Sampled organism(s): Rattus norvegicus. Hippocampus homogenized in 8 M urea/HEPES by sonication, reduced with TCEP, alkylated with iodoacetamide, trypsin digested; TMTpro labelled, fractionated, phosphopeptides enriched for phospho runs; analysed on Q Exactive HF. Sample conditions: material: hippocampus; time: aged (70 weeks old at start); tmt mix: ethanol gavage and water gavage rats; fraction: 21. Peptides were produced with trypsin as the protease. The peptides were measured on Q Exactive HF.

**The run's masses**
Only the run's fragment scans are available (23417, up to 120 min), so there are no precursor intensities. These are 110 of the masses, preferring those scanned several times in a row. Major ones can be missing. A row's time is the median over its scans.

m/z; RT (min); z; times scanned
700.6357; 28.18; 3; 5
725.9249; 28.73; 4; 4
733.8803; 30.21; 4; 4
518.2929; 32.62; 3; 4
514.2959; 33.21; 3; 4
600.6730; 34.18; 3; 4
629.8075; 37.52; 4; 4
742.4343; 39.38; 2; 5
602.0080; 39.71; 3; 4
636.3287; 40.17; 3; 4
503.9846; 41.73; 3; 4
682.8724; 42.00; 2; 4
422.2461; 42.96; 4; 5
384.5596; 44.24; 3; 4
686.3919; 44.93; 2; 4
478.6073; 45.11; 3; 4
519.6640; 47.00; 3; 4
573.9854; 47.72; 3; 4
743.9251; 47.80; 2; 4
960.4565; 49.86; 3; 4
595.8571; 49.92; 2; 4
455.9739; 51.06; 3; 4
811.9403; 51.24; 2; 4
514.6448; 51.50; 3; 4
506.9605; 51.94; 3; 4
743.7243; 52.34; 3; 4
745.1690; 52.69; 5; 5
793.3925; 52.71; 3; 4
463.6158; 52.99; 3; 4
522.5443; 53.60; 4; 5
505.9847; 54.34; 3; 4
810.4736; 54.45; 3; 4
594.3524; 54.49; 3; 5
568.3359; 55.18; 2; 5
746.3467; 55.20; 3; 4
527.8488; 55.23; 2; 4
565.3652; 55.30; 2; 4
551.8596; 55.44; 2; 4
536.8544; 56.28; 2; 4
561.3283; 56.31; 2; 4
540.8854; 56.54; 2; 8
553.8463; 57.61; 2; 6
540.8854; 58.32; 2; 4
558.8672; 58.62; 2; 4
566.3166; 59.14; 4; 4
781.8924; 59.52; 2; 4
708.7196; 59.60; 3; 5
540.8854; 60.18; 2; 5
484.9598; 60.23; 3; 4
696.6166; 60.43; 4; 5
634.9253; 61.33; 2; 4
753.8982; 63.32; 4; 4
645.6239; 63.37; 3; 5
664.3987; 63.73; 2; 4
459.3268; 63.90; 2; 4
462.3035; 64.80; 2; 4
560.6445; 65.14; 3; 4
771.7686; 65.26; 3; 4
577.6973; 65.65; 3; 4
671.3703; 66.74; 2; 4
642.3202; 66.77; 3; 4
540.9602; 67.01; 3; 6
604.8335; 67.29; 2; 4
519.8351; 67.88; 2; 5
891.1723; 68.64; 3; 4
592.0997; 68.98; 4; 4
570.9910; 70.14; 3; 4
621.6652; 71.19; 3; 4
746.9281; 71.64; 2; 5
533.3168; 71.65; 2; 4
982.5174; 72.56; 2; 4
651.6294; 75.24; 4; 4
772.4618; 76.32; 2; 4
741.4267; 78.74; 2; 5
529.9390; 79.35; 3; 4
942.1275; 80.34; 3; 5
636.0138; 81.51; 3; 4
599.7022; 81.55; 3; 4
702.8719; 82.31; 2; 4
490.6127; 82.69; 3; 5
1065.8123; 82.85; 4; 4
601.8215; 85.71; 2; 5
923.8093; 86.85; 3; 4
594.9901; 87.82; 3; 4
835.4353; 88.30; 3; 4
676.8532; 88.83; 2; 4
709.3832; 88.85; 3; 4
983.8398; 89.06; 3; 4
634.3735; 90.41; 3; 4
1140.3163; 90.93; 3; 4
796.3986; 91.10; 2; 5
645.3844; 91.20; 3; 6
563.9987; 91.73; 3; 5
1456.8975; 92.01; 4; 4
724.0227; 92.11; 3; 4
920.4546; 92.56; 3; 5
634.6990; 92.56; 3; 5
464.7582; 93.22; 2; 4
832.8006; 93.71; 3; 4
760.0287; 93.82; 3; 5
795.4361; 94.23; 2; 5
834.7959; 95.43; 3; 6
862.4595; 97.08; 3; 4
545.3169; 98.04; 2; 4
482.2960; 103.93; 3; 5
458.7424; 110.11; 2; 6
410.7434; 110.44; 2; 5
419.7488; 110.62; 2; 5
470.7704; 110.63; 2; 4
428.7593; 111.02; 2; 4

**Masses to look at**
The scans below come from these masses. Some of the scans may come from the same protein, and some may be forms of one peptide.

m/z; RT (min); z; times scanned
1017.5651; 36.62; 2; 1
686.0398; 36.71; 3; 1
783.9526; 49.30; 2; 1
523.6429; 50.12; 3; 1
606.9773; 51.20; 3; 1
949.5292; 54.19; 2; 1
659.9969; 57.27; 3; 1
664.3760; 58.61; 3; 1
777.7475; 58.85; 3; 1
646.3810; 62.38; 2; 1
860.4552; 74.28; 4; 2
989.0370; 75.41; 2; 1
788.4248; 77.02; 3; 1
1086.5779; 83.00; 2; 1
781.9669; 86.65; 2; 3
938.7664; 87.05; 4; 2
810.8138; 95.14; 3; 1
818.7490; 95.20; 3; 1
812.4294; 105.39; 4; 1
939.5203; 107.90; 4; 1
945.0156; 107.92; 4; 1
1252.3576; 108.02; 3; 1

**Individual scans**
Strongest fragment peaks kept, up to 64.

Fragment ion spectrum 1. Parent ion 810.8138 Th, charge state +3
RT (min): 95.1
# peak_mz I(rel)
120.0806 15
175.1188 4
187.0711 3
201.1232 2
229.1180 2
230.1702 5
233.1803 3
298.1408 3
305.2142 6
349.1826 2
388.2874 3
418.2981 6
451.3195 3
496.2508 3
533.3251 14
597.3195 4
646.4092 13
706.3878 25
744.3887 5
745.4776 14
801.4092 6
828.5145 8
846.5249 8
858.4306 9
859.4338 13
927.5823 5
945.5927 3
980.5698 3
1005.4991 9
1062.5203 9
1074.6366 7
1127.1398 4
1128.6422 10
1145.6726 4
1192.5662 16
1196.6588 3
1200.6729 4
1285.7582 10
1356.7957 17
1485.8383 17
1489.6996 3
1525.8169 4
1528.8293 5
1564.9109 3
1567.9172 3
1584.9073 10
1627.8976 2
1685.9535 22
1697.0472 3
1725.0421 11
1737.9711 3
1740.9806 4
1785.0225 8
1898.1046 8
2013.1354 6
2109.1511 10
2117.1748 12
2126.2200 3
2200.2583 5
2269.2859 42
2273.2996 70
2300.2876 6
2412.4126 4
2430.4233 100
Best match: [TMTpro]-LDLVTVEAFK[TMTpro]PIFSSR - 99%
Protein: Proteasome assembly chaperone 1 (Psmg1, A0A8I6A4K6)
Marked peaks:
* 2430.4233 = p+
* 706.3878 = y6+
* 1685.9535 = y12+
* 1356.7957 = y9+
* 1485.8383 = y10+
* 120.0806 = imm. F
* 533.3251 = b2+
* 745.4776 = b4+
* 646.4092 = b3+
* 1725.0421 = b10+
* 1285.7582 = y8+
* 1584.9073 = y11+
* 1898.1046 = y14+
* 846.5249 = b5+
* 828.5145 = b5-H2O+
* 1785.0225 = y13+
* 1074.6366 = b7+
* 2013.1354 = y15+
* 418.2981 = b1+
* 305.2142 = tag ion
* 927.5823 = b6-H2O+
* 1145.6726 = b8+
* 175.1188 = y1+
* 945.5927 = b6+
* 496.2508 = y4+
* 1697.0472 = a10+
* 349.1826 = y3+

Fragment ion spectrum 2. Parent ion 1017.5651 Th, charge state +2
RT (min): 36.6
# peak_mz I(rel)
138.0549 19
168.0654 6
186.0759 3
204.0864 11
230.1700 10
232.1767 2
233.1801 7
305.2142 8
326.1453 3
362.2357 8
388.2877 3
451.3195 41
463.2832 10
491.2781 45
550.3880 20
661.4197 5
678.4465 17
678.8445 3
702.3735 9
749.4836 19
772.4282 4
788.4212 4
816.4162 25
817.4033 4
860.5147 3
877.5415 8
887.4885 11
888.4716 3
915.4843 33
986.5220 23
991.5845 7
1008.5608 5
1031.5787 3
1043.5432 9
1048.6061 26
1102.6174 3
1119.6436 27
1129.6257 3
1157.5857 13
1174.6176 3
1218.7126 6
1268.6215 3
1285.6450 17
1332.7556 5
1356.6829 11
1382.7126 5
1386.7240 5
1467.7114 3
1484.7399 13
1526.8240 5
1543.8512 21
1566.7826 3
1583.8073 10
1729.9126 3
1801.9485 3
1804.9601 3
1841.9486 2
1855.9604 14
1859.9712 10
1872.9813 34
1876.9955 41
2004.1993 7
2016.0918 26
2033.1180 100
Best match: [TMTpro]-GEPNNVAGNQAQVK[TMTpro] - 99%
Protein: Peptidyl-prolyl cis-trans isomerase FKBP4 (Fkbp4, Q9QVC8)
Marked peaks:
* 491.2781 = b2+
* 451.3195 = y1+
* 915.4843 = b6+
* 1119.6436 = y8+
* 1048.6061 = y7+
* 816.4162 = b5+
* 986.5220 = b7+
* 1543.8512 = y12+
* 550.3880 = y2+
* 749.4836 = y4+
* 1285.6450 = b10+
* 678.4465 = y3+
* 1157.5857 = b9+
* 1484.7399 = b12+
* 887.4885 = a6+
* 1356.6829 = b11+
* 1583.8073 = b13+
* 463.2832 = a2+
* 1043.5432 = b8+
* 702.3735 = b4+
* 877.5415 = y5+
* 362.2357 = b1+
* 305.2142 = tag ion
* 991.5845 = y6+
* 1218.7126 = y9+
* 1008.5608 = p-H2O++
* 1332.7556 = y10+
* 661.4197 = y3-NH3+
* 1526.8240 = y12-NH3+
* 772.4282 = y12++
* 788.4212 = a5+
* 860.5147 = y5-NH3+
* 1467.7114 = b12-NH3+
* 326.1453 = int. PNN
* 1102.6174 = y8-NH3+
* 1566.7826 = b13-NH3+
* 1031.5787 = y7-NH3+
* 1268.6215 = b10-NH3+

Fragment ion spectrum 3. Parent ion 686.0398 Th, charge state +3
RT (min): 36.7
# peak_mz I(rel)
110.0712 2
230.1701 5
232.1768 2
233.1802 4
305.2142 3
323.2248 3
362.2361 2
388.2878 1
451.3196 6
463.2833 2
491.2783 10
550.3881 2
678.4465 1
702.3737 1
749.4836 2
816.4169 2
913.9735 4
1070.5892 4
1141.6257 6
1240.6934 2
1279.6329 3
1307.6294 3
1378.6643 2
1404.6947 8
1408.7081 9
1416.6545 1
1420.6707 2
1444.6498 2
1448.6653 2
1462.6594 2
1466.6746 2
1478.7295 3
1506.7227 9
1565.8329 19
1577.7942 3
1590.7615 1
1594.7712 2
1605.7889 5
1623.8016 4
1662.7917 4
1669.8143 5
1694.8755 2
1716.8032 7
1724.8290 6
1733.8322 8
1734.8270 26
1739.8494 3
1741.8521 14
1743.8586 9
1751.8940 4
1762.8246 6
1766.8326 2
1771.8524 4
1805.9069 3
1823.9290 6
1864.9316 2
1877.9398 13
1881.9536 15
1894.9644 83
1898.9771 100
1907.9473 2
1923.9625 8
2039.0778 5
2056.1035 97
Best match: none found

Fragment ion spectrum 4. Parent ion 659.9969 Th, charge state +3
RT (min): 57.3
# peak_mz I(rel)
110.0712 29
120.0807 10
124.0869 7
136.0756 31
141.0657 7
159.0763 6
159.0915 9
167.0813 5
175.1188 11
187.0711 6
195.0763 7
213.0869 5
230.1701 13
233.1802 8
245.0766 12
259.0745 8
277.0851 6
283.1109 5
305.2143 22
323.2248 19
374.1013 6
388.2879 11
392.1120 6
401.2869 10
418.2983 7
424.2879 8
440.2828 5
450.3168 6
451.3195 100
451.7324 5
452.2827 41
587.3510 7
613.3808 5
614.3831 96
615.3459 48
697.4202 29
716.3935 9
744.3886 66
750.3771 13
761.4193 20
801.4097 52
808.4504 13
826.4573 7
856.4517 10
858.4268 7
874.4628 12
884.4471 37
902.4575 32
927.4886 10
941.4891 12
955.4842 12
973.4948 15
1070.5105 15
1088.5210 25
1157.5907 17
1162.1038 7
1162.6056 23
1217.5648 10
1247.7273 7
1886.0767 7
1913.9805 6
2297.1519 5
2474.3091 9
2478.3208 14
Best match: [TMTpro]-FYEGTADEM[Oxidation]YK[TMTpro] - 99%
Protein: Hydroxyacylglutathione hydrolase, mitochondrial (Hagh, O35952)
Marked peaks:
* 451.3195 = y1+
* 614.3831 = y2+
* 744.3886 = b3+
* 801.4097 = b4+
* 615.3459 = b2+
* 452.2827 = b1+
* 884.4471 = b5-H2O+
* 902.4575 = b5+
* 136.0756 = imm. Y
* 697.4202 = y3-CH4SO+
* 1088.5210 = b7+
* 305.2143 = tag ion
* 761.4193 = y3+
* 1070.5105 = b7-H2O+
* 973.4948 = b6+
* 874.4628 = a5+
* 941.4891 = y5-CH4SO+
* 955.4842 = b6-H2O+
* 245.0766 = int. DE
* 1217.5648 = b8+
* 120.0807 = imm. F
* 716.3935 = a3+
* 259.0745 = int. EM[Oxidation]-H2O
* 424.2879 = a1+
* 587.3510 = a2+
* 141.0657 = int. GT-H2O
* 826.4573 = y4-CH4SO+
* 392.1120 = int. DEM[Oxidation]
* 277.0851 = int. EM[Oxidation]
* 374.1013 = int. DEM[Oxidation]-H2O
* 159.0763 = int. GT
* 187.0711 = int. EG

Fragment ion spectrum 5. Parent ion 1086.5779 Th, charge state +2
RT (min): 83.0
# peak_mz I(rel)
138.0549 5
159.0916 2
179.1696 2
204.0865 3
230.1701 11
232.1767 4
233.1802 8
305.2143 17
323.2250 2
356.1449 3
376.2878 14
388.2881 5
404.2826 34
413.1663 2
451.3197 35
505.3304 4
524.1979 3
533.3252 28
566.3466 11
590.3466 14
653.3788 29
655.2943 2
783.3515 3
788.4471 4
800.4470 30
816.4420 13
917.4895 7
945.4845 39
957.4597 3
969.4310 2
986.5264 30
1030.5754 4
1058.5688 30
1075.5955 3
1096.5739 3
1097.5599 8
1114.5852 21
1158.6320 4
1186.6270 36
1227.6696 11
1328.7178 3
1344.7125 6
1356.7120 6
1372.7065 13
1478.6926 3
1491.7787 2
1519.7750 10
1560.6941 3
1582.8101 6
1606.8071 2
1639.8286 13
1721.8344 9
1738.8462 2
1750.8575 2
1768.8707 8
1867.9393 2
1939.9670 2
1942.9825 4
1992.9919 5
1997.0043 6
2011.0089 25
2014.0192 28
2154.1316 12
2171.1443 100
Best match: [TMTpro]-VEGPEEIQWFSDK[TMTpro] - 99%
Protein: Citramalyl-CoA lyase, mitochondrial (Clybl, Q5I0K3)
Marked peaks:
* 945.4845 = b6+
* 1186.6270 = b8+
* 451.3197 = y1+
* 404.2826 = b1+
* 800.4470 = y4+
* 1058.5688 = b7+
* 986.5264 = y5+
* 653.3788 = y3+
* 533.3252 = b2+
* 1114.5852 = y6+
* 305.2143 = tag ion
* 590.3466 = b3+
* 376.2878 = a1+
* 1372.7065 = b9+
* 816.4420 = b5+
* 1639.8286 = y11+
* 566.3466 = y2+
* 1227.6696 = y7+
* 1519.7750 = b10+
* 1721.8344 = b12+
* 1768.8707 = y12+
* 1097.5599 = y6-NH3+
* 917.4895 = a6+
* 1356.7120 = y8+
* 1582.8101 = y10+
* 1344.7125 = a9+
* 1030.5754 = a7+
* 788.4471 = a5+
* 1158.6320 = a8+
* 505.3304 = a2+
* 1096.5739 = y6-H2O+
* 356.1449 = int. PEE
* 1750.8575 = y12-H2O+
* 1606.8071 = b11+
* 159.0916 = imm. W
* 413.1663 = int. EGPE
* 1491.7787 = a10+

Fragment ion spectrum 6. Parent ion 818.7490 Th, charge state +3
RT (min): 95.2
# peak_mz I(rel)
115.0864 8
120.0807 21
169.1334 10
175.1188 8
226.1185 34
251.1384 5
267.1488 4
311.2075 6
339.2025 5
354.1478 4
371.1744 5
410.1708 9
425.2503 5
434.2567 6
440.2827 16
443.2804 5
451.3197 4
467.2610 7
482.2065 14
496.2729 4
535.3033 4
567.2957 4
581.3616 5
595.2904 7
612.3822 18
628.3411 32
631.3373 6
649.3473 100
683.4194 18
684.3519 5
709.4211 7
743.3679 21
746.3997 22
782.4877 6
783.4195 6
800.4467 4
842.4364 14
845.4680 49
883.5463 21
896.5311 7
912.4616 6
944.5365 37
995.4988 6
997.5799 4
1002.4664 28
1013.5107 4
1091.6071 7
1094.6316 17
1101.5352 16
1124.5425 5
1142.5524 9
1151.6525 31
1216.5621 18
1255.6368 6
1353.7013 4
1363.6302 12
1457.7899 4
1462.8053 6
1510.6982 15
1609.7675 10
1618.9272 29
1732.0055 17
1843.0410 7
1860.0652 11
Best match: [TMTpro]-ETNPVVFFDVC[Carbamidomethyl]VDGEPLGR - 99%
Protein: E3 SUMO-protein ligase RanBP2 (Ranbp2, A0A8I5YC36)
Marked peaks:
* 649.3473 = b3+
* 845.4680 = b5+
* 944.5365 = b6+
* 628.3411 = y6+
* 1002.4664 = y9+
* 746.3997 = b4+
* 120.0807 = imm. F
* 743.3679 = y7+
* 1216.5621 = y11+
* 1101.5352 = y10+
* 1510.6982 = y13+
* 842.4364 = y8+
* 1363.6302 = y12+
* 1609.7675 = y14+
* 410.1708 = int. FFD
* 175.1188 = y1+
* 1091.6071 = b7+
* 434.2567 = b1+
* 631.3373 = b3-H2O+
* 425.2503 = y4-NH3+
* 1353.7013 = b9+
* 535.3033 = b2+

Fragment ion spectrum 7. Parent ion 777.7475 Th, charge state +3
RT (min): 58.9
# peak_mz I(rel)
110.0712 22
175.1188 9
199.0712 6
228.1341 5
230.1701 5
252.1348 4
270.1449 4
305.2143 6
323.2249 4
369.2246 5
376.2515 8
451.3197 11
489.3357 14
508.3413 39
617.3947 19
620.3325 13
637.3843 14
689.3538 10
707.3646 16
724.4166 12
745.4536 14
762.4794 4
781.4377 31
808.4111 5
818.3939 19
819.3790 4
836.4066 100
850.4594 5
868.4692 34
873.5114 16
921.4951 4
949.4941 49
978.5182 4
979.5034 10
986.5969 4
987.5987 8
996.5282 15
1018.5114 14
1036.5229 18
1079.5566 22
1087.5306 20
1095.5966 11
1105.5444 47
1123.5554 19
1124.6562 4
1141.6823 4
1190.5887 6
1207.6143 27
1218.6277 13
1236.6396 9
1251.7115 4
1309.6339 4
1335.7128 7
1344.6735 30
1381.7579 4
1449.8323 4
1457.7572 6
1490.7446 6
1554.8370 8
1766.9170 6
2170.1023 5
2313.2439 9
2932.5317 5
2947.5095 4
Best match: [TMTpro]-NSNSEISSIVQSGSEGK[TMTpro] - 99%
Protein: E3 SUMO-protein ligase RanBP2 (Ranbp2, A0A8I5YC36)
Marked peaks:
* 836.4066 = b5+
* 949.4941 = b6+
* 1105.5444 = b8-H2O+
* 508.3413 = y2+
* 868.4692 = y6+
* 781.4377 = y5+
* 818.3939 = b5-H2O+
* 1123.5554 = b8+
* 1036.5229 = b7+
* 707.3646 = b4+
* 996.5282 = y7+
* 1018.5114 = b7-H2O+
* 637.3843 = y3+
* 620.3325 = b3+
* 1218.6277 = b9-H2O+
* 724.4166 = y4+
* 1095.5966 = y8+
* 451.3197 = y1+
* 689.3538 = b4-H2O+
* 979.5034 = y7-NH3+
* 1236.6396 = b9+
* 1335.7128 = b10+
* 305.2143 = tag ion
* 850.4594 = y6-H2O+
* 228.1341 = int. VQ
* 808.4111 = a5+
* 921.4951 = a6+
* 978.5182 = y7-H2O+
* 819.3790 = b5-NH3+

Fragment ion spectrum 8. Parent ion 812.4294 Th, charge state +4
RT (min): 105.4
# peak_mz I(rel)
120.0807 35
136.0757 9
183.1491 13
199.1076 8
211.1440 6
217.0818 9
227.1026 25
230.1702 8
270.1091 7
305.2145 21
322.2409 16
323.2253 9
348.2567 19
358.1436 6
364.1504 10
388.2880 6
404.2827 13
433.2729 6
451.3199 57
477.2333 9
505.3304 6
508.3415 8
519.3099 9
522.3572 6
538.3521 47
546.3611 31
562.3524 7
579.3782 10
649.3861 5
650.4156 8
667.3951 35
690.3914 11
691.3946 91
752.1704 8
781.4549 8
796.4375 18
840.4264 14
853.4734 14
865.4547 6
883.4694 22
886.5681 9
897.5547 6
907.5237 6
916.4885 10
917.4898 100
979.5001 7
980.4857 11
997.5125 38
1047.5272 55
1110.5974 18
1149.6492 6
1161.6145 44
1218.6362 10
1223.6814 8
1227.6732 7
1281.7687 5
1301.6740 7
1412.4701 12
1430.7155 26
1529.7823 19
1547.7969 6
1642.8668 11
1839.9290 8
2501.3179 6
Best match: [TMTpro]-VTGEPEMIGTEVISEFLINSEESK[TMTpro] - 99%
Protein: Trafficking protein particle complex subunit 8 (Trappc8, F1M9W9)
Marked peaks:
* 917.4898 = b6+
* 691.3946 = b4+
* 451.3199 = y1+
* 538.3521 = y2+
* 1161.6145 = b8+
* 997.5125 = y6+
* 120.0807 = imm. F
* 667.3951 = y3+
* 1430.7155 = b11-H2O+
* 227.1026 = int. EP
* 883.4694 = y5+
* 305.2145 = tag ion
* 1529.7823 = b12-H2O+
* 1110.5974 = y7+
* 796.4375 = y4+
* 404.2827 = b1+
* 1642.8668 = b13-H2O+
* 980.4857 = y6-NH3+
* 1218.6362 = b9+
* 364.1504 = int. SEF
* 477.2333 = int. ISEF
* 217.0818 = int. SE
* 1223.6814 = y8+
* 199.1076 = int. EP-CO
* 562.3524 = b3+
* 1301.6740 = b10-H2O+
* 979.5001 = y6-H2O+
* 1547.7969 = b12+
* 505.3304 = b2+
* 358.1436 = int. PEM
* 865.4547 = y5-H2O+
* 649.3861 = y3-H2O+

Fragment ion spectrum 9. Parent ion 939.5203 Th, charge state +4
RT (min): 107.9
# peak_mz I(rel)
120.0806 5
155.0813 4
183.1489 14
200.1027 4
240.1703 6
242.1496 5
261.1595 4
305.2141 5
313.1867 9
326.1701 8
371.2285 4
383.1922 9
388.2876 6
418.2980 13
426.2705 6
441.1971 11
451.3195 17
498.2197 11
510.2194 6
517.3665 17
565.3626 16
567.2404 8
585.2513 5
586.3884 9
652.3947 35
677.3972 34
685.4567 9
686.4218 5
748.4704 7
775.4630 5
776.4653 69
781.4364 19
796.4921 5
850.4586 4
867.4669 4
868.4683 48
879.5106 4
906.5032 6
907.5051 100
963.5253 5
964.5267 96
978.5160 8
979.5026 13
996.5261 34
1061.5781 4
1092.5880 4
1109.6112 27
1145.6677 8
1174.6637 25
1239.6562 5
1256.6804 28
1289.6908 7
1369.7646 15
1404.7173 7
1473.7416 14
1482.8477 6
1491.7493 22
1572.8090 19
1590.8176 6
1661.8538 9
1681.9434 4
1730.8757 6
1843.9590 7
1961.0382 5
Best match: [TMTpro]-IVC[Carbamidomethyl]VMGPIDDSVASLVIAQLLFLQSESNK[TMTpro] - 99%
Protein: ATP-dependent Clp protease proteolytic subunit (Clpp, A6KQT9)
Marked peaks:
* 907.5051 = b5+
* 964.5267 = b6+
* 776.4653 = b4+
* 868.4683 = y5+
* 652.3947 = y3+
* 996.5261 = y6+
* 677.3972 = b3+
* 1256.6804 = y8+
* 1109.6112 = y7+
* 1174.6637 = b8+
* 1491.7493 = b11+
* 1572.8090 = b12-H2O+
* 781.4364 = y4+
* 451.3195 = y1+
* 517.3665 = b2+
* 565.3626 = y2+
* 1369.7646 = y9+
* 1473.7416 = b11-H2O+
* 418.2980 = b1+
* 979.5026 = y6-NH3+
* 441.1971 = int. PIDD
* 313.1867 = int. IAQ
* 383.1922 = int. GPID
* 1661.8538 = b13+
* 978.5160 = y6-H2O+
* 326.1701 = int. PID
* 1289.6908 = b9+
* 1404.7173 = b10+
* 748.4704 = a4+
* 1843.9590 = b15-H2O+
* 1482.8477 = y10+
* 426.2705 = int. IAQL
* 1590.8176 = b12+
* 1730.8757 = b14-H2O+
* 120.0806 = imm. F
* 305.2141 = tag ion
* 1239.6562 = y8-NH3+
* 242.1496 = int. QL
* 1961.0382 = b16+
* 155.0813 = int. GP
* 1061.5781 = b7+
* 850.4586 = y5-H2O+
* 1681.9434 = y12+
* 879.5106 = a5+
* 261.1595 = int. LF
* 200.1027 = int. AQ
* 371.2285 = int. VASL
* 1092.5880 = y7-NH3+

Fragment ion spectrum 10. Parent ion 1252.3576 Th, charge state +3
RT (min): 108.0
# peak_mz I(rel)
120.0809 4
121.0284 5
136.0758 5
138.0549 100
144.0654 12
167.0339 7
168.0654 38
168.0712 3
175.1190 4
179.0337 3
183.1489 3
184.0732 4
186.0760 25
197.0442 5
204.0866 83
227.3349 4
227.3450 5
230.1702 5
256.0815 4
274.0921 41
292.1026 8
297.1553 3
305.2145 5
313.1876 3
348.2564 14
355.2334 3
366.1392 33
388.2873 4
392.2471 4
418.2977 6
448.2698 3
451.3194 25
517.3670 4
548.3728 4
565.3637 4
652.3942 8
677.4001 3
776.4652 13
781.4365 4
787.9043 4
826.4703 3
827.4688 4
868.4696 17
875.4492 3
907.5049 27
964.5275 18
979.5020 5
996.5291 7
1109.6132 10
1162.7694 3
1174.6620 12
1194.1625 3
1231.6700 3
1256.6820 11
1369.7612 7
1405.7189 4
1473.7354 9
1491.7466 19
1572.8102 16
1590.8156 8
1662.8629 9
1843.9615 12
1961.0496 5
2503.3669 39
Same neutral mass as scan 9, at another charge and at about the same time. The peaks in common include scan 9's y2+, y3+, y4+, y5+, y6+, y7+, y8+ and y9+.
Best match: [TMTpro]-IVC[Carbamidomethyl]VMGPIDDSVASLVIAQLLFLQSESNK[TMTpro] - 99%
Protein: ATP-dependent Clp protease proteolytic subunit (Clpp, A6KQT9)
Marked peaks:
* 907.5049 = b5+
* 451.3194 = y1+
* 1491.7466 = b11+
* 964.5275 = b6+
* 868.4696 = y5+
* 1572.8102 = b12-H2O+
* 776.4652 = b4+
* 1843.9615 = b15-H2O+
* 1174.6620 = b8+
* 1256.6820 = y8+
* 1109.6132 = y7+
* 1473.7354 = b11-H2O+
* 652.3942 = y3+
* 1590.8156 = b12+
* 996.5291 = y6+
* 1369.7612 = y9+
* 418.2977 = b1+
* 1961.0496 = b16+
* 979.5020 = y6-NH3+
* 305.2145 = tag ion
* 517.3670 = b2+
* 781.4365 = y4+
* 120.0809 = imm. F
* 565.3637 = y2+
* 677.4001 = b3+
* 313.1876 = int. IAQ
* 355.2334 = int. QLL

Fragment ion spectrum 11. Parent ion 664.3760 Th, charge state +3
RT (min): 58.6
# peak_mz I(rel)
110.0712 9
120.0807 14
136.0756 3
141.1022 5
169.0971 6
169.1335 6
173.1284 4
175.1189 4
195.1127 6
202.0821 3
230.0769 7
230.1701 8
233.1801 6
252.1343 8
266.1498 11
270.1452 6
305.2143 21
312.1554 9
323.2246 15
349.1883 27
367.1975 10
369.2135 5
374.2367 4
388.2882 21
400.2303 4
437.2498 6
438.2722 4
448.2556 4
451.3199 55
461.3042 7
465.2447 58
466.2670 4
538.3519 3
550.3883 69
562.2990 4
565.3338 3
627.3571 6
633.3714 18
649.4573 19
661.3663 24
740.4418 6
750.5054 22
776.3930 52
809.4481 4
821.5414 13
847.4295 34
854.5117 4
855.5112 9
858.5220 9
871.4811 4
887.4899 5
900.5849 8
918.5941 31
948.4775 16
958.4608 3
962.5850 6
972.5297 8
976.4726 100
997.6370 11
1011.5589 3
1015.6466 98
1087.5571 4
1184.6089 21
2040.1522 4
Best match: [TMTpro]-C[Carbamidomethyl]PVDAEPPATVVK[TMTpro] - 99%
Protein: Protein turtle homolog B (Igsf9b, D3ZB51)
Marked peaks:
* 976.4726 = b6+
* 1015.6466 = y7+
* 550.3883 = y2+
* 465.2447 = b1+
* 451.3199 = y1+
* 776.3930 = b4+
* 847.4295 = b5+
* 918.5941 = y6+
* 661.3663 = b3+
* 750.5054 = y4+
* 305.2143 = tag ion
* 649.4573 = y3+
* 633.3714 = a3+
* 948.4775 = a6+
* 821.5414 = y5+
* 266.1498 = int. PPA
* 997.6370 = y7-H2O+
* 367.1975 = int. PPAT
* 312.1554 = int. PVD
* 252.1343 = int. PAT-H2O
* 900.5849 = y6-H2O+
* 270.1452 = int. PAT
* 169.0971 = int. PA
* 437.2498 = a1+
* 195.1127 = int. PP
* 141.1022 = int. PA-CO
* 369.2135 = int. PATV
* 466.2670 = int. PPATV
* 562.2990 = b2+
* 565.3338 = int. PPATVV
* 958.4608 = b6-H2O+

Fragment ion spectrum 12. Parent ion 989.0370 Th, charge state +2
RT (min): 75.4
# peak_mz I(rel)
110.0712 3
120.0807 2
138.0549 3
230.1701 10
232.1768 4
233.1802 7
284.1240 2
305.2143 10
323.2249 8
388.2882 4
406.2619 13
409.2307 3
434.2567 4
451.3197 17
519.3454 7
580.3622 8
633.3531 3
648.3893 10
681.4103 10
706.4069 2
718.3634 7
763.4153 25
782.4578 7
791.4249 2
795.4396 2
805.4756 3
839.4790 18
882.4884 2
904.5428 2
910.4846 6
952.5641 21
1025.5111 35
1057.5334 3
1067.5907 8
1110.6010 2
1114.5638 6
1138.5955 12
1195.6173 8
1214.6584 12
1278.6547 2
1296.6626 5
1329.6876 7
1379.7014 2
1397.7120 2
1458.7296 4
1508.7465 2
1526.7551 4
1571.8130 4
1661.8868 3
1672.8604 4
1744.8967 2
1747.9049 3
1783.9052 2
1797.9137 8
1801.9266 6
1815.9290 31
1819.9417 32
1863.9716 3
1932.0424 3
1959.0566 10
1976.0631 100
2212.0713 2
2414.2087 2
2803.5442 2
Best match: [TMTpro]-TLEDFDLGTTEK[TMTpro] - 99%
Protein: Citramalyl-CoA lyase, mitochondrial (Clybl, Q5I0K3)
Marked peaks:
* 1025.5111 = b6+
* 763.4153 = b4+
* 952.5641 = y6+
* 839.4790 = y5+
* 451.3197 = y1+
* 406.2619 = b1+
* 1214.6584 = y8+
* 1138.5955 = b7+
* 305.2143 = tag ion
* 681.4103 = y3+
* 648.3893 = b3+
* 1067.5907 = y7+
* 580.3622 = y2+
* 1195.6173 = b8+
* 782.4578 = y4+
* 519.3454 = b2+
* 1329.6876 = y9+
* 910.4846 = b5+
* 1296.6626 = b9+
* 1571.8130 = y11+
* 1526.7551 = b11+
* 1458.7296 = y10+
* 1508.7465 = b11-H2O+
* 882.4884 = a5+
* 1379.7014 = b10-H2O+
* 120.0807 = imm. F
* 1397.7120 = b10+
* 1278.6547 = b9-H2O+
* 1110.6010 = a7+

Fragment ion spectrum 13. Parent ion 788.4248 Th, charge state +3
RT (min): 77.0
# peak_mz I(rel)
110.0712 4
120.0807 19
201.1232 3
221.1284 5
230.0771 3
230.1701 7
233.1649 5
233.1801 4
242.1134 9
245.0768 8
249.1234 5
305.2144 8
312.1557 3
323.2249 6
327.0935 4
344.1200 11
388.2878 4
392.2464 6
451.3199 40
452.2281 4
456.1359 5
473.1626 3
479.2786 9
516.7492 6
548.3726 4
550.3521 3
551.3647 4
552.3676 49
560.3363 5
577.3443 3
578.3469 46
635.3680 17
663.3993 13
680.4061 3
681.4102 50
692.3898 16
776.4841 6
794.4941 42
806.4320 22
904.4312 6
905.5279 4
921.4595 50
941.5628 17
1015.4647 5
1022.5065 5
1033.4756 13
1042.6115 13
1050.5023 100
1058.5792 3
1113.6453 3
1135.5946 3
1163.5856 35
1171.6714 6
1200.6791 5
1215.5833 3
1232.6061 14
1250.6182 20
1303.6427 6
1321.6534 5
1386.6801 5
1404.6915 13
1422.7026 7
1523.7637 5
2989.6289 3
Best match: [TMTpro]-SSVGGNDELSATFLETK[TMTpro] - 99%
Protein: E3 SUMO-protein ligase RanBP2 (Ranbp2, A0A8I5YC36)
Marked peaks:
* 1050.5023 = b8+
* 921.4595 = b7+
* 681.4102 = y3+
* 552.3676 = y2+
* 578.3469 = b3+
* 794.4941 = y4+
* 451.3199 = y1+
* 1163.5856 = b9+
* 806.4320 = b6+
* 1250.6182 = b10+
* 120.0807 = imm. F
* 941.5628 = y5+
* 635.3680 = b4+
* 692.3898 = b5+
* 1232.6061 = b10-H2O+
* 1042.6115 = y6+
* 1404.6915 = b12-H2O+
* 663.3993 = y3-H2O+
* 1033.4756 = b8-NH3+
* 344.1200 = int. GGND
* 479.2786 = b2+
* 245.0768 = int. DE
* 305.2144 = tag ion
* 1422.7026 = b12+
* 904.4312 = b7-NH3+
* 392.2464 = b1+
* 1303.6427 = b11-H2O+
* 776.4841 = y4-H2O+
* 1022.5065 = a8+
* 221.1284 = int. TF-CO
* 560.3363 = b3-H2O+
* 1200.6791 = y8+
* 249.1234 = int. TF
* 1321.6534 = b11+
* 201.1232 = int. LS
* 1113.6453 = y7+
* 550.3521 = a3+
* 1135.5946 = a9+
* 230.0771 = int. ND

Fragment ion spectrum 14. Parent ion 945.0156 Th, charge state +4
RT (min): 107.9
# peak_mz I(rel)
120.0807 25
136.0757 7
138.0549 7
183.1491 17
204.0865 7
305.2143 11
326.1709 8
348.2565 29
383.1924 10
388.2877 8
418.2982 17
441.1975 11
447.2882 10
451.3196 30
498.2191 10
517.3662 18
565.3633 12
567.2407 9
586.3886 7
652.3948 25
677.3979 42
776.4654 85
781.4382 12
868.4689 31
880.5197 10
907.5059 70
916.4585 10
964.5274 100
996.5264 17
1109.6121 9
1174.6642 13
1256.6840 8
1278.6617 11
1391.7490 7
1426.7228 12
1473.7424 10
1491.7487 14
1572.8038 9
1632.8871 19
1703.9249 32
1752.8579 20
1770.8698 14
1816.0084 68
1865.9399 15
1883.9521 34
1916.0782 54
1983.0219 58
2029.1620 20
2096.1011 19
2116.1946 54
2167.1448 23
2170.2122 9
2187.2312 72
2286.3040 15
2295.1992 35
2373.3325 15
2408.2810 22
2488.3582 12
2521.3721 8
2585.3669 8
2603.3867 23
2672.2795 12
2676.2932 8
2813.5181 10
Best match: unidentified

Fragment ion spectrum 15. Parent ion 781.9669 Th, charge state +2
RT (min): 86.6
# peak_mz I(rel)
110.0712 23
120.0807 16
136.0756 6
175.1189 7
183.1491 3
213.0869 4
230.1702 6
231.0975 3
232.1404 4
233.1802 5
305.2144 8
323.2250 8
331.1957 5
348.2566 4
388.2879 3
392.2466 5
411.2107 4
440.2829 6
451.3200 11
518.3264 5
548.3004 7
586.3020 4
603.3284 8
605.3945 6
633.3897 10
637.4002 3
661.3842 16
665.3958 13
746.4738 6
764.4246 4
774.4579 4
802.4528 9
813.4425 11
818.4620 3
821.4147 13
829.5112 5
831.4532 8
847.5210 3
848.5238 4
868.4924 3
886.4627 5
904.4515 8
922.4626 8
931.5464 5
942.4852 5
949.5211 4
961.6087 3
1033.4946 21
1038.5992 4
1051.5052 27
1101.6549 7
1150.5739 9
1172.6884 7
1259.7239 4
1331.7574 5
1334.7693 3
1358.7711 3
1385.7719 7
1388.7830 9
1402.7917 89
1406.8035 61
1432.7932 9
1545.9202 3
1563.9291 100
Best match: [TMTpro]-SAGILTLPIMSR - 90%
Protein: Glycerophosphocholine phosphodiesterase GPCPD1 (Gpcpd1, Q80VJ4)
Marked peaks:
* 633.3897 = b4+
* 603.3284 = y5+
* 305.2144 = tag ion
* 175.1189 = y1+
* 605.3945 = a4+
* 746.4738 = b5+
* 392.2466 = b1+
* 829.5112 = b6-H2O+
* 586.3020 = y5-NH3+
* 847.5210 = b6+

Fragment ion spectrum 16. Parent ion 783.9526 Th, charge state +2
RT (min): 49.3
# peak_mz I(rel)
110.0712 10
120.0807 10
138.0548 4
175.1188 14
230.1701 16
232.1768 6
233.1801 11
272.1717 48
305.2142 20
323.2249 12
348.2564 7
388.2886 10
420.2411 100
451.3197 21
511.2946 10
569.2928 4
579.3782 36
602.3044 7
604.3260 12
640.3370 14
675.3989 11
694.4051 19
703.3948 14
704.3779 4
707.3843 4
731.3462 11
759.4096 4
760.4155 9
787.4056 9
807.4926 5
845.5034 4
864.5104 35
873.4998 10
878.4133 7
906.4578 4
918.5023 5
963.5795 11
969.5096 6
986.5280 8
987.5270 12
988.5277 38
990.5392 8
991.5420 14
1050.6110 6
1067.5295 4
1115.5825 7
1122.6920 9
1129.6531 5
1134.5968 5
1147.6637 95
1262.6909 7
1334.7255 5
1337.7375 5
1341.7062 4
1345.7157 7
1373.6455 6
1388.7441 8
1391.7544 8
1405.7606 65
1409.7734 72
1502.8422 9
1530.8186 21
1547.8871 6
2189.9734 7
Best match: [TMTpro]-DPSVGLDQK[TMTpro] - 99%
Protein: Histamine H1 receptor (Hrh1, P31390)
Marked peaks:
* 420.2411 = b1+
* 1147.6637 = y8+
* 988.5277 = b7+
* 579.3782 = y2+
* 864.5104 = y5+
* 451.3197 = y1+
* 305.2142 = tag ion
* 694.4051 = y3+
* 703.3948 = b4+
* 604.3260 = b3+
* 675.3989 = a4+
* 963.5795 = y6+
* 873.4998 = b6+
* 760.4155 = b5+
* 1050.6110 = y7+
* 807.4926 = y4+
* 1129.6531 = y8-H2O+
* 845.5034 = a6+
* 569.2928 = int. PSVGLD

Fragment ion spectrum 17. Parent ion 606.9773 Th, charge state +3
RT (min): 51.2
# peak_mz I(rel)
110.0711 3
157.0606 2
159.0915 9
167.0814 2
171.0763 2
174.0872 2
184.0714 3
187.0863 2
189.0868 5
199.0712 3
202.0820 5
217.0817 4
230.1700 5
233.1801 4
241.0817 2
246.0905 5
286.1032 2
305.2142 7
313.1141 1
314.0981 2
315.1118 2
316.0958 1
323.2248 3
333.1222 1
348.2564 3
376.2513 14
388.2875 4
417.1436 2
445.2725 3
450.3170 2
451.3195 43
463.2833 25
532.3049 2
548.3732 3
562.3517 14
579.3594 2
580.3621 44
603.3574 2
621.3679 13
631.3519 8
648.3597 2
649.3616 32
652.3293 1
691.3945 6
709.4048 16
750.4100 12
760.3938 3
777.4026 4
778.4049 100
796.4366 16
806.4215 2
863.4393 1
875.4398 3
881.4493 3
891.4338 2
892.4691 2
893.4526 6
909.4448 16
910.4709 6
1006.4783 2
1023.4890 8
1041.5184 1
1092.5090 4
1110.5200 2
Best match: [TMTpro]-ASWEMNSEEK[TMTpro] - 99%
Protein: Peptidyl-prolyl cis-trans isomerase FKBP4 (Fkbp4, Q9QVC8)
Marked peaks:
* 778.4049 = b4+
* 580.3621 = y2+
* 451.3195 = y1+
* 649.3616 = b3+
* 463.2833 = b2+
* 709.4048 = y3+
* 909.4448 = b5+
* 796.4366 = y4+
* 376.2513 = b1+
* 562.3517 = y2-H2O+
* 621.3679 = a3+
* 750.4100 = a4+
* 159.0915 = imm. W
* 1023.4890 = b6+
* 631.3519 = b3-H2O+
* 305.2142 = tag ion
* 910.4709 = y5+
* 691.3945 = y3-H2O+
* 893.4526 = y5-NH3+
* 189.0868 = int. SE-CO
* 246.0905 = int. MN
* 202.0820 = int. NS
* 217.0817 = int. SE
* 1092.5090 = b7-H2O+
* 881.4493 = a5+
* 199.0712 = int. SE-H2O
* 348.2564 = a1+
* 445.2725 = b2-H2O+
* 184.0714 = int. NS-H2O
* 760.3938 = b4-H2O+
* 174.0872 = int. NS-CO
* 315.1118 = int. MNS-H2O
* 1110.5200 = b7+
* 891.4338 = b5-H2O+
* 892.4691 = y5-H2O+
* 333.1222 = int. MNS
* 1041.5184 = y6+

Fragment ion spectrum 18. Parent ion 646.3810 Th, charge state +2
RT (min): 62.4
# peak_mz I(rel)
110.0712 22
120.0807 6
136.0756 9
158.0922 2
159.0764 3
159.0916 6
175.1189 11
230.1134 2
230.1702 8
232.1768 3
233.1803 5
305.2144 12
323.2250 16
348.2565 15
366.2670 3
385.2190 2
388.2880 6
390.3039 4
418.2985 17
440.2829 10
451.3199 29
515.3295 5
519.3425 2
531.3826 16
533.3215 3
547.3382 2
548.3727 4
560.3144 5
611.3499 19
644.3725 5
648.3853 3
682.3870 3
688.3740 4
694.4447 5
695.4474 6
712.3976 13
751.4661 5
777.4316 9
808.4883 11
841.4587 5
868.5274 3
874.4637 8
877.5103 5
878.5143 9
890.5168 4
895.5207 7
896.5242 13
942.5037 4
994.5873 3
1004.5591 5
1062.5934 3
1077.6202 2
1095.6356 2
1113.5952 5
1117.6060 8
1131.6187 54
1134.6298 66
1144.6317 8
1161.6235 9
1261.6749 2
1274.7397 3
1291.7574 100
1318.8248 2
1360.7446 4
Best match: [TMTpro]-ITEELNLR - 90%
Protein: Vacuolar protein sorting-associated protein 72 homolog (Vps72, F7FDV0)
Marked peaks:
* 1291.7574 = p+
* 418.2985 = b1+
* 305.2144 = tag ion
* 175.1189 = y1+
* 777.4316 = b4+
* 874.4637 = y7+
* 1004.5591 = b6+
* 515.3295 = y4+
* 644.3725 = y5+
* 390.3039 = a1+
* 890.5168 = b5+
* 648.3853 = b3+
* 519.3425 = b2+
* 158.0922 = y1-NH3+
* 385.2190 = y3-NH3+

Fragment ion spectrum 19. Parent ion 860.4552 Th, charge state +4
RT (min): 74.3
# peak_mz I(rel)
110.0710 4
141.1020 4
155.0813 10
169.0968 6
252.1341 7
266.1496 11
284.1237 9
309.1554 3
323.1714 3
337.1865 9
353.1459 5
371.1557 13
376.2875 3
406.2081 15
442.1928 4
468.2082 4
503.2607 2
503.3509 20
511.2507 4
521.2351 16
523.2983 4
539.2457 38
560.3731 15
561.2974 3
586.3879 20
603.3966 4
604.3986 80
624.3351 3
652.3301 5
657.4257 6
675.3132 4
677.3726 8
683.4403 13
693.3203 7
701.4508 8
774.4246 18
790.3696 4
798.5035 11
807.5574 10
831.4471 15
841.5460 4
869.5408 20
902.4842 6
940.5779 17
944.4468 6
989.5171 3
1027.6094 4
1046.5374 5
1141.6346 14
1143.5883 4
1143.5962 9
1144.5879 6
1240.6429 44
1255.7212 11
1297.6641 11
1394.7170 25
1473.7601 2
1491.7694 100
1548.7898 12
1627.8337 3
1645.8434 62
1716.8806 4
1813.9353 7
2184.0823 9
Best match: [TMTpro]-VVTPPAASDIPADSPAPGPPGPPGSAGPPGPPGPR - 99%
Protein: SH3-containing GRB2-like protein 3-interacting protein 1 (Sgip1, P0DJJ3)
Marked peaks:
* 1491.7694 = y17+
* 604.3986 = b3+
* 1645.8434 = y19+
* 1240.6429 = y14+
* 539.2457 = int. PPAASD
* 1394.7170 = y16+
* 869.5408 = b6+
* 586.3879 = b3-H2O+
* 503.3509 = b2+
* 774.4246 = y8+
* 940.5779 = b7+
* 831.4471 = y9+
* 406.2081 = int. PGPPG
* 371.1557 = int. PADS
* 683.4403 = b4-H2O+
* 1548.7898 = y18+
* 266.1496 = int. PPA
* 1255.7212 = b10+
* 1297.6641 = y15+
* 798.5035 = b5+
* 155.0813 = int. PG
* 337.1865 = int. PPAA
* 2184.0823 = y25+
* 284.1237 = int. PAD
* 701.4508 = b4+
* 677.3726 = y7+
* 252.1341 = int. PGP
* 1813.9353 = y21+
* 902.4842 = y10+
* 169.0968 = int. PA
* 1046.5374 = y12+
* 523.2983 = y5+
* 841.5460 = a6+
* 141.1020 = int. PA-CO
* 1027.6094 = b8+
* 468.2082 = int. PADSP
* 442.1928 = int. PAASD
* 1716.8806 = y20+
* 1143.5883 = y13+
* 989.5171 = y11+
* 323.1714 = int. PAPG
* 376.2875 = a1+
* 309.1554 = int. GPPG
* 1627.8337 = y19-H2O+
* 503.2607 = int. PGPPGP
* 1473.7601 = y17-H2O+

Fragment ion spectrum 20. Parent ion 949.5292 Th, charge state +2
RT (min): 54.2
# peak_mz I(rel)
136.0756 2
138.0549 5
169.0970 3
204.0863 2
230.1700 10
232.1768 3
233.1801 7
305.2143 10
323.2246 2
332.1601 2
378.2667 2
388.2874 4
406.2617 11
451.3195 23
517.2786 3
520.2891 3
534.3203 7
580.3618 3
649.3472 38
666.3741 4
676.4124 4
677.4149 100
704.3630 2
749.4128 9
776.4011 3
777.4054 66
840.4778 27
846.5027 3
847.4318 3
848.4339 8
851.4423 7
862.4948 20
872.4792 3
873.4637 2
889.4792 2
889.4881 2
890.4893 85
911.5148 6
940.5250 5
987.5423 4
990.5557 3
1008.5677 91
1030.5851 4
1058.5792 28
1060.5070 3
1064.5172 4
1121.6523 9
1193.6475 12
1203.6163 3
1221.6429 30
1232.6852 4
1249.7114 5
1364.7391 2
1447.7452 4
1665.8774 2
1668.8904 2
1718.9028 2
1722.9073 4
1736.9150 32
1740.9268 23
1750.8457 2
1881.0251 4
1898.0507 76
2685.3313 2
Best match: [TMTpro]-TQDQLPAYPEK[TMTpro] - 99%
Protein: Trafficking protein particle complex subunit 8 (Trappc8, F1M9W9)
Marked peaks:
* 677.4149 = y3+
* 1008.5677 = y6+
* 890.4893 = b5+
* 1898.0507 = p+
* 777.4054 = b4+
* 649.3472 = b3+
* 1221.6429 = b8+
* 1058.5792 = b7+
* 840.4778 = y4+
* 451.3195 = y1+
* 862.4948 = a5+
* 1193.6475 = a8+
* 406.2617 = b1+
* 305.2143 = tag ion
* 749.4128 = a4+
* 1121.6523 = y7+
* 534.3203 = b2+
* 911.5148 = y5+
* 940.5250 = p-H2O++
* 1249.7114 = y8+
* 1030.5851 = a7+
* 987.5423 = b6+
* 1232.6852 = y8-NH3+
* 1447.7452 = b10+
* 872.4792 = b5-H2O+
* 990.5557 = y6-H2O+
* 580.3618 = y2+
* 169.0970 = int. PA
* 332.1601 = int. PAY
* 873.4637 = b5-NH3+
* 1364.7391 = y9+
* 378.2667 = a1+
* 136.0756 = imm. Y

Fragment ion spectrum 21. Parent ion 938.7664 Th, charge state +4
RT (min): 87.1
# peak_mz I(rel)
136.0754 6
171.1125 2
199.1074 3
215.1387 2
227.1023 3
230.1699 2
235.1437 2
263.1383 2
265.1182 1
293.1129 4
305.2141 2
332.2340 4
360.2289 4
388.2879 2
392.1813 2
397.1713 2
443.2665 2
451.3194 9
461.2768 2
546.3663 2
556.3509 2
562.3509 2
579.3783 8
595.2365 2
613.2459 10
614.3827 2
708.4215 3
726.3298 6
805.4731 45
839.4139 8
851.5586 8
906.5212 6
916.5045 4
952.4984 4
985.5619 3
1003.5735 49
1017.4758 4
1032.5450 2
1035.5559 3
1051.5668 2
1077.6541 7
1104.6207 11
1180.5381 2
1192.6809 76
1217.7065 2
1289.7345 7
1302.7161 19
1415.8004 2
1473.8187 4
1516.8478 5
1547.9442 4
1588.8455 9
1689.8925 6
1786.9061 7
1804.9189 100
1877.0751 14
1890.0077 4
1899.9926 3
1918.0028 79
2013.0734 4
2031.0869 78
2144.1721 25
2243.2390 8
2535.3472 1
Best match: [TMTpro]-NK[TMTpro]PEDPPSDTDILIVYELTPTPEQK[TMTpro] - 99%
Protein: E3 SUMO-protein ligase RanBP2 (Ranbp2, A0A8I5YC36)
Marked peaks:
* 1804.9189 = b11+
* 1918.0028 = b12+
* 2031.0869 = b13+
* 1192.6809 = b5+
* 1003.5735 = y6+
* 805.4731 = y4+
* 2144.1721 = b14+
* 1104.6207 = y7+
* 613.2459 = int. PPSDTD
* 1588.8455 = b9+
* 451.3194 = y1+
* 851.5586 = b2+
* 2243.2390 = b15+
* 579.3783 = y2+
* 1077.6541 = b4+
* 1786.9061 = b11-H2O+
* 1289.7345 = b6+
* 136.0754 = imm. Y
* 906.5212 = y5+
* 1689.8925 = b10+
* 293.1129 = int. YE
* 1890.0077 = a12+
* 2013.0734 = b13-H2O+
* 1473.8187 = b8+
* 199.1074 = int. TP
* 985.5619 = y6-H2O+
* 1899.9926 = b12-H2O+
* 708.4215 = y3+
* 227.1023 = int. PE
* 235.1437 = int. VY-CO
* 1217.7065 = y8+
* 263.1383 = int. VY
* 171.1125 = int. TP-CO
* 305.2141 = tag ion
* 562.3509 = y2-NH3+
* 215.1387 = int. LT
* 392.1813 = int. VYE
* 397.1713 = int. DPPS
* 2535.3472 = b17+
* 265.1182 = int. YE-CO

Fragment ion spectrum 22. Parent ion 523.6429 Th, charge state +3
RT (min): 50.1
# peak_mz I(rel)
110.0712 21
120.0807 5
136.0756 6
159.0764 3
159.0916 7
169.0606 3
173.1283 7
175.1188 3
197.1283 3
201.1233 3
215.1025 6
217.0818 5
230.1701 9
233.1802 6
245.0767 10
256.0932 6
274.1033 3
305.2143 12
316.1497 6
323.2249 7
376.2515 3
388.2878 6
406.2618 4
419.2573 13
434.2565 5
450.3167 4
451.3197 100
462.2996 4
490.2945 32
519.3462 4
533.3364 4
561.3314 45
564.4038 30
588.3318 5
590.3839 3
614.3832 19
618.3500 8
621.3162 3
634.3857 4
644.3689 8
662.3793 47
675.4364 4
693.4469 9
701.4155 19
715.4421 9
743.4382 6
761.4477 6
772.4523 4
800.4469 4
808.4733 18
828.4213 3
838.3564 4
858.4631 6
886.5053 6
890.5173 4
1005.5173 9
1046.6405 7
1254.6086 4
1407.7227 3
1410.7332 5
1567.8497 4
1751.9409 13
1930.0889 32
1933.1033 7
Best match: [TMTpro]-NAATVDELK[TMTpro] - 99%
Protein: SH3-containing GRB2-like protein 3-interacting protein 1 (Sgip1, P0DJJ3)
Marked peaks:
* 451.3197 = y1+
* 662.3793 = b4+
* 561.3314 = b3+
* 490.2945 = b2+
* 564.4038 = y2+
* 808.4733 = y4+
* 419.2573 = b1+
* 305.2143 = tag ion
* 245.0767 = int. DE
* 693.4469 = y3+
* 1005.5173 = b7+
* 644.3689 = b4-H2O+
* 173.1283 = int. TV-CO
* 858.4631 = b6-H2O+
* 761.4477 = b5+
* 316.1497 = int. TVD
* 215.1025 = int. VD
* 743.4382 = b5-H2O+
* 217.0818 = int. DE-CO
* 675.4364 = y3-H2O+
* 634.3857 = a4+
* 533.3364 = a3+
* 890.5173 = y5-NH3+
* 462.2996 = a2+
* 201.1233 = int. TV

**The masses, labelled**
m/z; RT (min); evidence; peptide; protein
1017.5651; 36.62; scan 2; [TMTpro]-GEPNNVAGNQAQVK[TMTpro]; Fkbp4
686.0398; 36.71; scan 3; no label; -
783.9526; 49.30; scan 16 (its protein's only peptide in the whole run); [TMTpro]-DPSVGLDQK[TMTpro]; Hrh1 (rests on one peptide)
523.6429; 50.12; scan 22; [TMTpro]-NAATVDELK[TMTpro]; Sgip1
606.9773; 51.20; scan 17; [TMTpro]-ASWEMNSEEK[TMTpro]; Fkbp4
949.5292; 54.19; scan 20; [TMTpro]-TQDQLPAYPEK[TMTpro]; Trappc8
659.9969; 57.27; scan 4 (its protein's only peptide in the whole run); [TMTpro]-FYEGTADEM[Oxidation]YK[TMTpro]; Hagh (rests on one peptide)
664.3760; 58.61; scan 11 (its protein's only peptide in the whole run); [TMTpro]-C[Carbamidomethyl]PVDAEPPATVVK[TMTpro]; Igsf9b (rests on one peptide)
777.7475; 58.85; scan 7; [TMTpro]-NSNSEISSIVQSGSEGK[TMTpro]; Ranbp2
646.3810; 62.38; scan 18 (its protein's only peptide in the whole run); [TMTpro]-ITEELNLR; Vps72 (rests on one peptide)
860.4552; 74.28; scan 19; [TMTpro]-VVTPPAASDIPADSPAPGPPGPPGSAGPPGPPGPR; Sgip1
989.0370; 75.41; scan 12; [TMTpro]-TLEDFDLGTTEK[TMTpro]; Clybl
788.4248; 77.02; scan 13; [TMTpro]-SSVGGNDELSATFLETK[TMTpro]; Ranbp2
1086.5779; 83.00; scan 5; [TMTpro]-VEGPEEIQWFSDK[TMTpro]; Clybl
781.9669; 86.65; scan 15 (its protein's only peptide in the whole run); [TMTpro]-SAGILTLPIMSR; Gpcpd1 (rests on one peptide)
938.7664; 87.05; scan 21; [TMTpro]-NK[TMTpro]PEDPPSDTDILIVYELTPTPEQK[TMTpro]; Ranbp2
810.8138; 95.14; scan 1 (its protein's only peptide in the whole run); [TMTpro]-LDLVTVEAFK[TMTpro]PIFSSR; Psmg1 (rests on one peptide)
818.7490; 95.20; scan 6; [TMTpro]-ETNPVVFFDVC[Carbamidomethyl]VDGEPLGR; Ranbp2
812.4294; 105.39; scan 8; [TMTpro]-VTGEPEMIGTEVISEFLINSEESK[TMTpro]; Trappc8
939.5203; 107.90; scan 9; [TMTpro]-IVC[Carbamidomethyl]VMGPIDDSVASLVIAQLLFLQSESNK[TMTpro]; Clpp
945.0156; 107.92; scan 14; no label; -
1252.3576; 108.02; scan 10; [TMTpro]-IVC[Carbamidomethyl]VMGPIDDSVASLVIAQLLFLQSESNK[TMTpro]; Clpp

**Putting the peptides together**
- Scans 2 and 17: 2 peptides of Peptidyl-prolyl cis-trans isomerase FKBP4 (Fkbp4, Q9QVC8). These scans cover residues 257-266 and 442-455 of its 458 residues.
- Scans 5 and 12: 2 peptides of Citramalyl-CoA lyase, mitochondrial (Clybl, Q5I0K3). These scans cover residues 91-102 and 136-148 of its 338 residues.
- Scans 6, 7, 13 and 21: 4 peptides of E3 SUMO-protein ligase RanBP2 (Ranbp2, A0A8I5YC36). These scans cover residues 271-287, 2431-2447, 2519-2543 and 2951-2969 of its 3114 residues.
- Scans 8 and 20: 2 peptides of Trafficking protein particle complex subunit 8 (Trappc8, F1M9W9). These scans cover residues 802-825 and 1215-1225 of its 1440 residues.
- Scans 19 and 22: 2 peptides of SH3-containing GRB2-like protein 3-interacting protein 1 (Sgip1, P0DJJ3). These scans cover residues 132-140 and 333-367 of its 827 residues.